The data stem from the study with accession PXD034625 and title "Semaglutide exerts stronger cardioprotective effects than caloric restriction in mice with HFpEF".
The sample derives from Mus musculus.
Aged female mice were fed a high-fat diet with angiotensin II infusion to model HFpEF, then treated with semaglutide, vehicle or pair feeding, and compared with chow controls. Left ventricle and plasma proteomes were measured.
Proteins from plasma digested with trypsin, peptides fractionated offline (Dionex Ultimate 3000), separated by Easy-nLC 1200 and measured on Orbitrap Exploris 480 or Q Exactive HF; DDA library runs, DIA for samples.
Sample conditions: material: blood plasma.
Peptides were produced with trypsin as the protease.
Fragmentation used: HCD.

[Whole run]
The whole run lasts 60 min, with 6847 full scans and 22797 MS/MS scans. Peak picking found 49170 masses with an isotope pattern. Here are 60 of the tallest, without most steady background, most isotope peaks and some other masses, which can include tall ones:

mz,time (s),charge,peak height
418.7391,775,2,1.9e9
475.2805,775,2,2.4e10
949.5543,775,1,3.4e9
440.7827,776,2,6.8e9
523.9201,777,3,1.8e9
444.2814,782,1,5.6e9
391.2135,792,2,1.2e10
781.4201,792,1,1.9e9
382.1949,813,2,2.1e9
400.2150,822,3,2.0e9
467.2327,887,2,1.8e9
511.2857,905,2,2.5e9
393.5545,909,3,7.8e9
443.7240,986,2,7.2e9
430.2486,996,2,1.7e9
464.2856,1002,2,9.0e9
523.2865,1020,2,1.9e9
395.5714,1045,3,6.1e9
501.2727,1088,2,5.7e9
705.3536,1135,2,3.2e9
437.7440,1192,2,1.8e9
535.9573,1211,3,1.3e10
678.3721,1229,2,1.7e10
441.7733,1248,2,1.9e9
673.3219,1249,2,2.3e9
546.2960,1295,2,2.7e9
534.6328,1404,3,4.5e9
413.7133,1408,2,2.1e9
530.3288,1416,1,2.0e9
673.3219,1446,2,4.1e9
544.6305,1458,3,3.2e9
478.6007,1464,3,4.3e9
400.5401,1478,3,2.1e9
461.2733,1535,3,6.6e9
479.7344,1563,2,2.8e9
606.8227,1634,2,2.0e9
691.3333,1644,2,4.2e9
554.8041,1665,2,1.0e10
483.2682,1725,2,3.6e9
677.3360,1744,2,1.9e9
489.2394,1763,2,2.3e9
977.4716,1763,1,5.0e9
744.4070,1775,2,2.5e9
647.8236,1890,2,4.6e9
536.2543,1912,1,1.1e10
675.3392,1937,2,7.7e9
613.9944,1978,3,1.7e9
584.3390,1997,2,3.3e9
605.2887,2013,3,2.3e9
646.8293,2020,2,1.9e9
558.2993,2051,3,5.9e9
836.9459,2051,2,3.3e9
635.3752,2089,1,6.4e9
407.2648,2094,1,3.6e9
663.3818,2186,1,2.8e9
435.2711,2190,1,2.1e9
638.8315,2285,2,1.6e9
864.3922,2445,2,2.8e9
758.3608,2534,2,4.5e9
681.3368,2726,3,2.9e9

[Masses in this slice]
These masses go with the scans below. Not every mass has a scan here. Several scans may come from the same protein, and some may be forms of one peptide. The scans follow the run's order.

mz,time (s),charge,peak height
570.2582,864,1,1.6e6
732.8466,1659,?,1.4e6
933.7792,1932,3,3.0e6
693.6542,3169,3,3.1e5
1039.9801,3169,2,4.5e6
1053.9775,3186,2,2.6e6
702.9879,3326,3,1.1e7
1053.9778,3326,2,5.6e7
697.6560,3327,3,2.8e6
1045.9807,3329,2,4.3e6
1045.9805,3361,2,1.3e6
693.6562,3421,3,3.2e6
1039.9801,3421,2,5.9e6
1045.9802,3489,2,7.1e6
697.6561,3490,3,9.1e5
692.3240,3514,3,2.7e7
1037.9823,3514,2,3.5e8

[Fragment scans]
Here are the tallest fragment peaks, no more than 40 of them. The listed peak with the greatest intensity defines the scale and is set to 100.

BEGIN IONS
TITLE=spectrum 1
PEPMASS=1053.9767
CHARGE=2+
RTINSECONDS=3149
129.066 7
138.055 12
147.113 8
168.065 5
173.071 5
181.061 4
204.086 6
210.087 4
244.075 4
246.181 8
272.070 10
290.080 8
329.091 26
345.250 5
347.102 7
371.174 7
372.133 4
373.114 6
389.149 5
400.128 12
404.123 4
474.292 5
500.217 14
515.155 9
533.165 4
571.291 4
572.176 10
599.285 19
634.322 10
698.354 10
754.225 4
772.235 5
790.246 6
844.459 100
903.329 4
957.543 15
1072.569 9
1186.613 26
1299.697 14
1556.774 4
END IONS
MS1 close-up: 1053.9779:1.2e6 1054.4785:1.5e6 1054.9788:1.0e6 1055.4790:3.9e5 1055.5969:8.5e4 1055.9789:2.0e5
Sequences that fit: {"EC(cam)GADGW(diox)INDIPLC(cam)EVVK": "90%"}
Interpreted peaks:
m/z 129.07: GA internal
m/z 147.11: y1
m/z 246.18: y2
m/z 272.07: b2-H2O
m/z 290.08: b2
m/z 329.09: b3-H2O
m/z 345.25: y3
m/z 347.10: b3
m/z 371.17: PLC(cam) internal
m/z 389.15: C(cam)EV internal
m/z 400.13: b4-H2O
m/z 404.12: C(cam)GAD internal
m/z 474.29: y4
m/z 500.22: PLC(cam)E internal
m/z 515.16: b5-H2O
m/z 533.17: b5
m/z 572.18: b6-H2O
m/z 599.29: PLC(cam)EV internal
m/z 634.32: y5
m/z 698.35: PLC(cam)EVV internal
m/z 790.25: b7-H2O
m/z 844.46: y7
m/z 903.33: b8-H2O
m/z 957.54: y8
m/z 1072.57: y9
m/z 1186.61: y10
m/z 1299.70: y11
m/z 1556.77: y13-H2O

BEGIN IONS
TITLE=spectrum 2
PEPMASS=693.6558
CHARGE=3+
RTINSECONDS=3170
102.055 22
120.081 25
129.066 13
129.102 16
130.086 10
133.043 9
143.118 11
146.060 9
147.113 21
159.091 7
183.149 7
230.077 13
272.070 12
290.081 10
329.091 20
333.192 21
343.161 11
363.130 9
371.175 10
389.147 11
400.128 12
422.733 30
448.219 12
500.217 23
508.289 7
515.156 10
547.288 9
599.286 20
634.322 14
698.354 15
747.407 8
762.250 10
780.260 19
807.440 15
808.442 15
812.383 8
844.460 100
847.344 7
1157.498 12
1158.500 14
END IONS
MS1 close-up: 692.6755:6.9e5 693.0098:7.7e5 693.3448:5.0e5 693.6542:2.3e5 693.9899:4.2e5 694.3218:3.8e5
Sequences that fit: {"EC(cam)GADGW(kyn)INDIPLC(cam)EVVK": "40%"}
Interpreted peaks:
m/z 102.06: a1
m/z 129.07: GA internal
m/z 129.10: y1-H2O
m/z 130.09: y1-NH3
m/z 133.04: Imm-C(cam)
m/z 147.11: y1
m/z 159.09: Imm-W
m/z 230.08: ND internal
m/z 272.07: b2-H2O
m/z 290.08: b2
m/z 329.09: b3-H2O
m/z 343.16: IND internal
m/z 363.13: DGW(kyn) internal
m/z 371.18: PLC(cam) internal
m/z 389.15: C(cam)EV internal
m/z 400.13: b4-H2O
m/z 422.73: y7^2+
m/z 500.22: PLC(cam)E internal
m/z 515.16: b5-H2O
m/z 599.29: PLC(cam)EV internal
m/z 634.32: y5
m/z 698.35: PLC(cam)EVV internal
m/z 747.41: y6
m/z 762.25: b7-H2O
m/z 780.26: b7
m/z 844.46: y7

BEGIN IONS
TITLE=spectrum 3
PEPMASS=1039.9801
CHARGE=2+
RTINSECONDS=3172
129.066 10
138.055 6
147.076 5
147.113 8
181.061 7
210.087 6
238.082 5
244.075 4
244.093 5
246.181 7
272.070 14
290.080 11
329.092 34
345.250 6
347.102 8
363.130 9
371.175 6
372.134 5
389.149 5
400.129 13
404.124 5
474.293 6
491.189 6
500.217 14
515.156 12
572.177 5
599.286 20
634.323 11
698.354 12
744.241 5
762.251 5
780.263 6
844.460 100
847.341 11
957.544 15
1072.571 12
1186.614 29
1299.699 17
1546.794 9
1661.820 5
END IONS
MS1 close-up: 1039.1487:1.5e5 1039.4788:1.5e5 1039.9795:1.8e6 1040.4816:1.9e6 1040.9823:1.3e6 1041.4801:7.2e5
Compared with scan 1, this peptide measures about 27.99 Da lighter. Recurring here: scan 1's y3, y4, y5, y7, y8, y9, y10 and y11.
Sequences that fit: {"EC(cam)GADGW(kyn)INDIPLC(cam)EVVK": "90%"}
Interpreted peaks:
m/z 129.07: GA internal
m/z 147.11: y1
m/z 244.09: GAD internal
m/z 246.18: y2
m/z 272.07: b2-H2O
m/z 290.08: b2
m/z 329.09: b3-H2O
m/z 345.25: y3
m/z 347.10: b3
m/z 363.13: DGW(kyn) internal
m/z 371.18: PLC(cam) internal
m/z 389.15: C(cam)EV internal
m/z 400.13: b4-H2O
m/z 404.12: C(cam)GAD internal
m/z 474.29: y4
m/z 500.22: PLC(cam)E internal
m/z 515.16: b5-H2O
m/z 572.18: b6-H2O
m/z 599.29: PLC(cam)EV internal
m/z 634.32: y5
m/z 698.35: PLC(cam)EVV internal
m/z 762.25: b7-H2O
m/z 780.26: b7
m/z 844.46: y7
m/z 957.54: y8
m/z 1072.57: y9
m/z 1186.61: y10
m/z 1299.70: y11
m/z 1546.79: y13
m/z 1661.82: y14

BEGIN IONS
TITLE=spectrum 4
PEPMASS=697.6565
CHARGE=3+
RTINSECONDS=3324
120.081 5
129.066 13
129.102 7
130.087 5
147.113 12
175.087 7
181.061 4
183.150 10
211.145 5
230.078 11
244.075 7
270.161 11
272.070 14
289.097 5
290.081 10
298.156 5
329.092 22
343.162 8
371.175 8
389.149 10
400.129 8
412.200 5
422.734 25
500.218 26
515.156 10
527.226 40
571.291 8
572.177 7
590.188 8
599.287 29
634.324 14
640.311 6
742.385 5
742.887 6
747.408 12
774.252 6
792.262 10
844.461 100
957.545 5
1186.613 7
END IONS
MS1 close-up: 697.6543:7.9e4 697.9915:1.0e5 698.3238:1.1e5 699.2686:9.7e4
Relative to scan 3, the neutral mass is about 12.00 Da heavier. Recurring here: that scan's b2, y1, y5, y7, y8 and y10. Moved by the same mass: that scan's b7 to 792.26.
Sequences that fit: {"EC(cam)GADGW(ox)INDIPLC(cam)EVVK": "90%"}
Interpreted peaks:
m/z 129.07: GA internal
m/z 129.10: y1-H2O
m/z 130.09: y1-NH3
m/z 147.11: y1
m/z 183.15: IP-CO internal
m/z 211.15: IP internal
m/z 230.08: ND internal
m/z 272.07: b2-H2O
m/z 289.10: C(cam)GA internal
m/z 290.08: b2
m/z 329.09: b3-H2O
m/z 343.16: IND internal
m/z 371.18: PLC(cam) internal
m/z 389.15: C(cam)EV internal
m/z 400.13: b4-H2O
m/z 422.73: y7^2+
m/z 500.22: PLC(cam)E internal
m/z 515.16: b5-H2O
m/z 572.18: b6-H2O
m/z 590.19: b6
m/z 599.29: PLC(cam)EV internal
m/z 634.32: y5
m/z 742.39: y12-H2O^2+
m/z 742.89: y12-H2O^2+ isotope
m/z 747.41: y6
m/z 774.25: b7-H2O
m/z 792.26: b7
m/z 844.46: y7
m/z 957.55: y8
m/z 1186.61: y10

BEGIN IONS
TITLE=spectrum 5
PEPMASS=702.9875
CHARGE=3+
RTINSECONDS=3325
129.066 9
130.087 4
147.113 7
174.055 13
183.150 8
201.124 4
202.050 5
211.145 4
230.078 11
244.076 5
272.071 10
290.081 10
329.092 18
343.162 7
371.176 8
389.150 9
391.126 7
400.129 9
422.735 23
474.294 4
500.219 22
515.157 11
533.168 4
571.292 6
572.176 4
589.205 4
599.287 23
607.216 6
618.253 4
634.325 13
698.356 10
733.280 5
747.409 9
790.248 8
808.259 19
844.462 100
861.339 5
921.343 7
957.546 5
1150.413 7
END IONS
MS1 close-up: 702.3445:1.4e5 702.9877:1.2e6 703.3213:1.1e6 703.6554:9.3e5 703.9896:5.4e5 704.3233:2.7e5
Same neutral mass as scan 1, in a different charge state, but 3 min later. Recurring here: that scan's b2, b5, y1, y4, y5, y7 and y8.
Sequences that fit: {"EC(cam)GADGW(diox)INDIPLC(cam)EVVK": "90%"}
Interpreted peaks:
m/z 129.07: GA internal
m/z 130.09: y1-NH3
m/z 147.11: y1
m/z 183.15: IP-CO internal
m/z 211.15: IP internal
m/z 230.08: ND internal
m/z 272.07: b2-H2O
m/z 290.08: b2
m/z 329.09: b3-H2O
m/z 343.16: IND internal
m/z 371.18: PLC(cam) internal
m/z 389.15: C(cam)EV internal
m/z 391.13: DGW(diox) internal
m/z 400.13: b4-H2O
m/z 422.74: y7^2+
m/z 474.29: y4
m/z 500.22: PLC(cam)E internal
m/z 515.16: b5-H2O
m/z 533.17: b5
m/z 572.18: b6-H2O
m/z 599.29: PLC(cam)EV internal
m/z 634.33: y5
m/z 698.36: PLC(cam)EVV internal
m/z 747.41: y6
m/z 790.25: b7-H2O
m/z 808.26: b7
m/z 844.46: y7
m/z 921.34: b8
m/z 957.55: y8
m/z 1150.41: b10

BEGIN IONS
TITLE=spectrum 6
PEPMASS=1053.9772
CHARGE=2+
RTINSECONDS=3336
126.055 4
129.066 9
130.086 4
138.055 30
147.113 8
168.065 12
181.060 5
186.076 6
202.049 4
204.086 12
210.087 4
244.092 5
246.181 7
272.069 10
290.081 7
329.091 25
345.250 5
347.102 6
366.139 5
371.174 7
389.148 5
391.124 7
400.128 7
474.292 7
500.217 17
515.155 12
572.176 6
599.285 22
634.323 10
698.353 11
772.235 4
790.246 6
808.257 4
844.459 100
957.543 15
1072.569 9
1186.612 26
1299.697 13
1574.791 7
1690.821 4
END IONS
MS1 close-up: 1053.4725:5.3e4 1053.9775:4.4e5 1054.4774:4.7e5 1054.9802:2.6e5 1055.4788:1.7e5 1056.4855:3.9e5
The same neutral mass as scan 5, in a different charge state and at about the same time. The peaks in common include that scan's b2, b7, y1, y4, y5, y7 and y8.
Sequences that fit: {"EC(cam)GADGW(diox)INDIPLC(cam)EVVK": "90%"}
Interpreted peaks:
m/z 129.07: GA internal
m/z 130.09: y1-NH3
m/z 147.11: y1
m/z 244.09: GAD internal
m/z 246.18: y2
m/z 272.07: b2-H2O
m/z 290.08: b2
m/z 329.09: b3-H2O
m/z 345.25: y3
m/z 347.10: b3
m/z 371.17: PLC(cam) internal
m/z 389.15: C(cam)EV internal
m/z 391.12: DGW(diox) internal
m/z 400.13: b4-H2O
m/z 474.29: y4
m/z 500.22: PLC(cam)E internal
m/z 515.16: b5-H2O
m/z 572.18: b6-H2O
m/z 599.29: PLC(cam)EV internal
m/z 634.32: y5
m/z 698.35: PLC(cam)EVV internal
m/z 790.25: b7-H2O
m/z 808.26: b7
m/z 844.46: y7
m/z 957.54: y8
m/z 1072.57: y9
m/z 1186.61: y10
m/z 1299.70: y11
m/z 1574.79: y13

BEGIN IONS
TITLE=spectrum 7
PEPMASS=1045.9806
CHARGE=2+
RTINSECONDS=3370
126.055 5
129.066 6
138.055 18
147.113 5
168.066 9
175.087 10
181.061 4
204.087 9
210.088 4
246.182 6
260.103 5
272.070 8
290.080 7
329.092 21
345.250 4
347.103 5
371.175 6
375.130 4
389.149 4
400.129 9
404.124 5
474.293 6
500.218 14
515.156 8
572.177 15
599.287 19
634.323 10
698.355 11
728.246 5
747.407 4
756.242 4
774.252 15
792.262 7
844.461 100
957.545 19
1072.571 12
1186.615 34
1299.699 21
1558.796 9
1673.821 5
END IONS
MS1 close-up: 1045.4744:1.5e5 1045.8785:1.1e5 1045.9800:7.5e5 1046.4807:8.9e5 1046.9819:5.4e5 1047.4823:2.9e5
Same neutral mass as scan 4, in a different charge state. Recurring here: scan 4's b2, b7, y1, y5, y6, y7, y8 and y10.
Sequences that fit: {"EC(cam)GADGW(ox)INDIPLC(cam)EVVK": "75%"}
Interpreted peaks:
m/z 129.07: GA internal
m/z 147.11: y1
m/z 246.18: y2
m/z 260.10: GW(ox) internal
m/z 272.07: b2-H2O
m/z 290.08: b2
m/z 329.09: b3-H2O
m/z 345.25: y3
m/z 347.10: b3
m/z 371.18: PLC(cam) internal
m/z 375.13: DGW(ox) internal
m/z 389.15: C(cam)EV internal
m/z 400.13: b4-H2O
m/z 404.12: C(cam)GAD internal
m/z 474.29: y4
m/z 500.22: PLC(cam)E internal
m/z 515.16: b5-H2O
m/z 572.18: b6-H2O
m/z 599.29: PLC(cam)EV internal
m/z 634.32: y5
m/z 698.36: PLC(cam)EVV internal
m/z 747.41: y6
m/z 774.25: b7-H2O
m/z 792.26: b7
m/z 844.46: y7
m/z 957.55: y8
m/z 1072.57: y9
m/z 1186.62: y10
m/z 1299.70: y11
m/z 1558.80: y13
m/z 1673.82: y14

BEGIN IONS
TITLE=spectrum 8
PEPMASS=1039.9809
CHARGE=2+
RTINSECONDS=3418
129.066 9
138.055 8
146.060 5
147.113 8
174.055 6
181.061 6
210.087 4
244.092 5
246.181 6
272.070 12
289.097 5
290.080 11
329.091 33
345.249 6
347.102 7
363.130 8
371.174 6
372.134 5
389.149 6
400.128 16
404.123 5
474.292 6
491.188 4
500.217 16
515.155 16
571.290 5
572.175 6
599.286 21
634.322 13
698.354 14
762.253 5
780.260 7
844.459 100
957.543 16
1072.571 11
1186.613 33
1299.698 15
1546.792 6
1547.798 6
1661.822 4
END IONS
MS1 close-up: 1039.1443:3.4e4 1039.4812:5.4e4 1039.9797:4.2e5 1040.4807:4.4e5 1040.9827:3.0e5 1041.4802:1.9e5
The same precursor as scan 3, but 4 min later. Shared peaks include that scan's y5, y7, y8, y9, y10, y11, y13 and y14.
Sequences that fit: {"EC(cam)GADGW(kyn)INDIPLC(cam)EVVK": "90%"}
Interpreted peaks:
m/z 129.07: GA internal
m/z 147.11: y1
m/z 244.09: GAD internal
m/z 246.18: y2
m/z 272.07: b2-H2O
m/z 289.10: C(cam)GA internal
m/z 290.08: b2
m/z 329.09: b3-H2O
m/z 345.25: y3
m/z 347.10: b3
m/z 363.13: DGW(kyn) internal
m/z 371.17: PLC(cam) internal
m/z 389.15: C(cam)EV internal
m/z 400.13: b4-H2O
m/z 404.12: C(cam)GAD internal
m/z 474.29: y4
m/z 500.22: PLC(cam)E internal
m/z 515.16: b5-H2O
m/z 572.18: b6-H2O
m/z 599.29: PLC(cam)EV internal
m/z 634.32: y5
m/z 698.35: PLC(cam)EVV internal
m/z 762.25: b7-H2O
m/z 780.26: b7
m/z 844.46: y7
m/z 957.54: y8
m/z 1072.57: y9
m/z 1186.61: y10
m/z 1299.70: y11
m/z 1546.79: y13
m/z 1547.80: y13 isotope
m/z 1661.82: y14

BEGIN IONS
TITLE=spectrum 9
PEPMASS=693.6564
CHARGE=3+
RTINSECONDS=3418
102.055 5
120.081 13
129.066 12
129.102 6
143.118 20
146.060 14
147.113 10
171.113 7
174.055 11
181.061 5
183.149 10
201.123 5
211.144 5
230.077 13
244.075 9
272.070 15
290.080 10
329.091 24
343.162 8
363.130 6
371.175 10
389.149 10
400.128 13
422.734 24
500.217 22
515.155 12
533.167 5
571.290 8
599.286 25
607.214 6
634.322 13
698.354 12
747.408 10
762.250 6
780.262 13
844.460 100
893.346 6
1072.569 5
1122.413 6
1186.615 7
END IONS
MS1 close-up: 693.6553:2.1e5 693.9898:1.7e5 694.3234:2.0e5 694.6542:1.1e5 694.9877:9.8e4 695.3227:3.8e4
Same neutral mass as scan 8, in a different charge state and at about the same time. Recurring here: scan 8's b2, b7, y1, y5, y7, y9 and y10.
Sequences that fit: {"EC(cam)GADGW(kyn)INDIPLC(cam)EVVK": "90%"}
Interpreted peaks:
m/z 102.06: a1
m/z 129.07: GA internal
m/z 129.10: y1-H2O
m/z 147.11: y1
m/z 183.15: IP-CO internal
m/z 211.14: IP internal
m/z 230.08: ND internal
m/z 272.07: b2-H2O
m/z 290.08: b2
m/z 329.09: b3-H2O
m/z 343.16: IND internal
m/z 363.13: DGW(kyn) internal
m/z 371.18: PLC(cam) internal
m/z 389.15: C(cam)EV internal
m/z 400.13: b4-H2O
m/z 422.73: y7^2+
m/z 500.22: PLC(cam)E internal
m/z 515.16: b5-H2O
m/z 533.17: b5
m/z 599.29: PLC(cam)EV internal
m/z 634.32: y5
m/z 698.35: PLC(cam)EVV internal
m/z 747.41: y6
m/z 762.25: b7-H2O
m/z 780.26: b7
m/z 844.46: y7
m/z 893.35: b8
m/z 1072.57: y9
m/z 1122.41: b10
m/z 1186.62: y10

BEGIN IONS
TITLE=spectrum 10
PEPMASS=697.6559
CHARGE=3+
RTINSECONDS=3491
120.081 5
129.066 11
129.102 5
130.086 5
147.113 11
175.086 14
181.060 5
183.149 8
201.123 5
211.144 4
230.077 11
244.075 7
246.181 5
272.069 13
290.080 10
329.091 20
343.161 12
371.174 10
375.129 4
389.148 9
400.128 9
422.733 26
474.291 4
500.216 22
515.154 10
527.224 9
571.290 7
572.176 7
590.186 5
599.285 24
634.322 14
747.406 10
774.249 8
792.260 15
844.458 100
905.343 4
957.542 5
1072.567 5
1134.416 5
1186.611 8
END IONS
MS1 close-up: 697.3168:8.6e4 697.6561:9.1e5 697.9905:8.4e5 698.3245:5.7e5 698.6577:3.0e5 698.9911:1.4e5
Same precursor as scan 4, but 3 min later. Recurring here: that scan's b7, y1, y5, y6, y7, y7^2+, y8 and y10.
Sequences that fit: {"EC(cam)GADGW(ox)INDIPLC(cam)EVVK": "90%"}
Interpreted peaks:
m/z 129.07: GA internal
m/z 129.10: y1-H2O
m/z 130.09: y1-NH3
m/z 147.11: y1
m/z 183.15: IP-CO internal
m/z 211.14: IP internal
m/z 230.08: ND internal
m/z 246.18: y2
m/z 272.07: b2-H2O
m/z 290.08: b2
m/z 329.09: b3-H2O
m/z 343.16: IND internal
m/z 371.17: PLC(cam) internal
m/z 375.13: DGW(ox) internal
m/z 389.15: C(cam)EV internal
m/z 400.13: b4-H2O
m/z 422.73: y7^2+
m/z 474.29: y4
m/z 500.22: PLC(cam)E internal
m/z 515.15: b5-H2O
m/z 572.18: b6-H2O
m/z 590.19: b6
m/z 599.29: PLC(cam)EV internal
m/z 634.32: y5
m/z 747.41: y6
m/z 774.25: b7-H2O
m/z 792.26: b7
m/z 844.46: y7
m/z 905.34: b8
m/z 957.54: y8
m/z 1072.57: y9
m/z 1134.42: b10
m/z 1186.61: y10

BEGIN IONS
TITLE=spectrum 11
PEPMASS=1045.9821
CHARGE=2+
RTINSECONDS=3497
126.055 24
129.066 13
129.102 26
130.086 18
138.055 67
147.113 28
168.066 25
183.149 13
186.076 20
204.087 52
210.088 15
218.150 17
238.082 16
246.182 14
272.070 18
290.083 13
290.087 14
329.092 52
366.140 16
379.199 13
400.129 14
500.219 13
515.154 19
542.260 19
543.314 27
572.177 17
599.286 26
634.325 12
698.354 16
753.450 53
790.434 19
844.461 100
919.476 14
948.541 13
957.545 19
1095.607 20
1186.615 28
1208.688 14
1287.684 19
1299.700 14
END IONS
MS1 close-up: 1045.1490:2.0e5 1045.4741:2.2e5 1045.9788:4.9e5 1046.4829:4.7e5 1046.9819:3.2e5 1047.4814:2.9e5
Sequences that fit: {"EC(cam)GADGW(ox)INDIPLC(cam)EVVK": "40%"}
Interpreted peaks:
m/z 129.10: y1-H2O
m/z 130.09: y1-NH3
m/z 147.11: y1
m/z 246.18: y2
m/z 272.07: b2-H2O
m/z 290.08: b2
m/z 329.09: b3-H2O
m/z 400.13: b4-H2O
m/z 500.22: PLC(cam)E internal
m/z 515.15: b5-H2O
m/z 572.18: b6-H2O
m/z 599.29: PLC(cam)EV internal
m/z 634.33: y5
m/z 698.35: PLC(cam)EVV internal
m/z 844.46: y7
m/z 957.55: y8
m/z 1186.62: y10
m/z 1299.70: y11

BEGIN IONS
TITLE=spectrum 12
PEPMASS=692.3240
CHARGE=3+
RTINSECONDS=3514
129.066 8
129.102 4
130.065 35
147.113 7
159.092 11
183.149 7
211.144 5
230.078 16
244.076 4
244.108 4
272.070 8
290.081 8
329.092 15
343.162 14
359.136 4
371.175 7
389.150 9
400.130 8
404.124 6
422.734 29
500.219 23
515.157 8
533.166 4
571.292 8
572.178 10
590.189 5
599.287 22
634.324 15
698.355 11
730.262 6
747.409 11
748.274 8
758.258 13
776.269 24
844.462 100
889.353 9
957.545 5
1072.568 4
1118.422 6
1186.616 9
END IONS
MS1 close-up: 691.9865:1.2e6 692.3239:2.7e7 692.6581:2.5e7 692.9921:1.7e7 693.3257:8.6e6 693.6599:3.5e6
Against scan 3, the neutral mass is about 4.00 Da lighter. Recurring here: that scan's b2, y1, y5, y7, y8, y9 and y10. Shifted by that mass: that scan's b7 to 776.27.
Sequences that fit: {"EC(cam)GADGWINDIPLC(cam)EVVK": "99%"}
Interpreted peaks:
m/z 129.07: GA internal
m/z 129.10: y1-H2O
m/z 147.11: y1
m/z 159.09: Imm-W
m/z 183.15: IP-CO internal
m/z 211.14: IP internal
m/z 230.08: ND internal
m/z 244.11: GW internal
m/z 272.07: b2-H2O
m/z 290.08: b2
m/z 329.09: b3-H2O
m/z 343.16: IND internal
m/z 359.14: DGW internal
m/z 371.18: PLC(cam) internal
m/z 389.15: C(cam)EV internal
m/z 400.13: b4-H2O
m/z 404.12: C(cam)GAD internal
m/z 422.73: y7^2+
m/z 500.22: PLC(cam)E internal
m/z 515.16: b5-H2O
m/z 533.17: b5
m/z 572.18: b6-H2O
m/z 590.19: b6
m/z 599.29: PLC(cam)EV internal
m/z 634.32: y5
m/z 698.36: PLC(cam)EVV internal
m/z 747.41: y6
m/z 748.27: a7
m/z 758.26: b7-H2O
m/z 776.27: b7
m/z 844.46: y7
m/z 889.35: b8
m/z 957.55: y8
m/z 1072.57: y9
m/z 1118.42: b10
m/z 1186.62: y10

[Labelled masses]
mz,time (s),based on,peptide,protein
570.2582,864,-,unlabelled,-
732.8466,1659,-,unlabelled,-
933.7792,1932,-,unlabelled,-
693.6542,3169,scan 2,EC(cam)GADGW(kyn)INDIPLC(cam)EVVK (only a guess),"Cfh, if the peptide is right"
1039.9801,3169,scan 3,EC(cam)GADGW(kyn)INDIPLC(cam)EVVK,Cfh
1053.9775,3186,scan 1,EC(cam)GADGW(diox)INDIPLC(cam)EVVK,Cfh
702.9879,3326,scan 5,EC(cam)GADGW(diox)INDIPLC(cam)EVVK,Cfh
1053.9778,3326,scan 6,EC(cam)GADGW(diox)INDIPLC(cam)EVVK,Cfh
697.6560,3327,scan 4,EC(cam)GADGW(ox)INDIPLC(cam)EVVK,Cfh
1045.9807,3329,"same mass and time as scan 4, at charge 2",EC(cam)GADGW(ox)INDIPLC(cam)EVVK,Cfh
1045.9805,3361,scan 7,EC(cam)GADGW(ox)INDIPLC(cam)EVVK (uncertain),"Cfh, if the peptide is right"
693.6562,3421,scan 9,EC(cam)GADGW(kyn)INDIPLC(cam)EVVK,Cfh
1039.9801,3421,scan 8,EC(cam)GADGW(kyn)INDIPLC(cam)EVVK,Cfh
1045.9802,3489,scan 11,EC(cam)GADGW(ox)INDIPLC(cam)EVVK (only a guess),"Cfh, if the peptide is right"
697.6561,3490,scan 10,EC(cam)GADGW(ox)INDIPLC(cam)EVVK,Cfh
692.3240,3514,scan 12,EC(cam)GADGWINDIPLC(cam)EVVK,Cfh
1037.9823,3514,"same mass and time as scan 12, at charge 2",EC(cam)GADGWINDIPLC(cam)EVVK,Cfh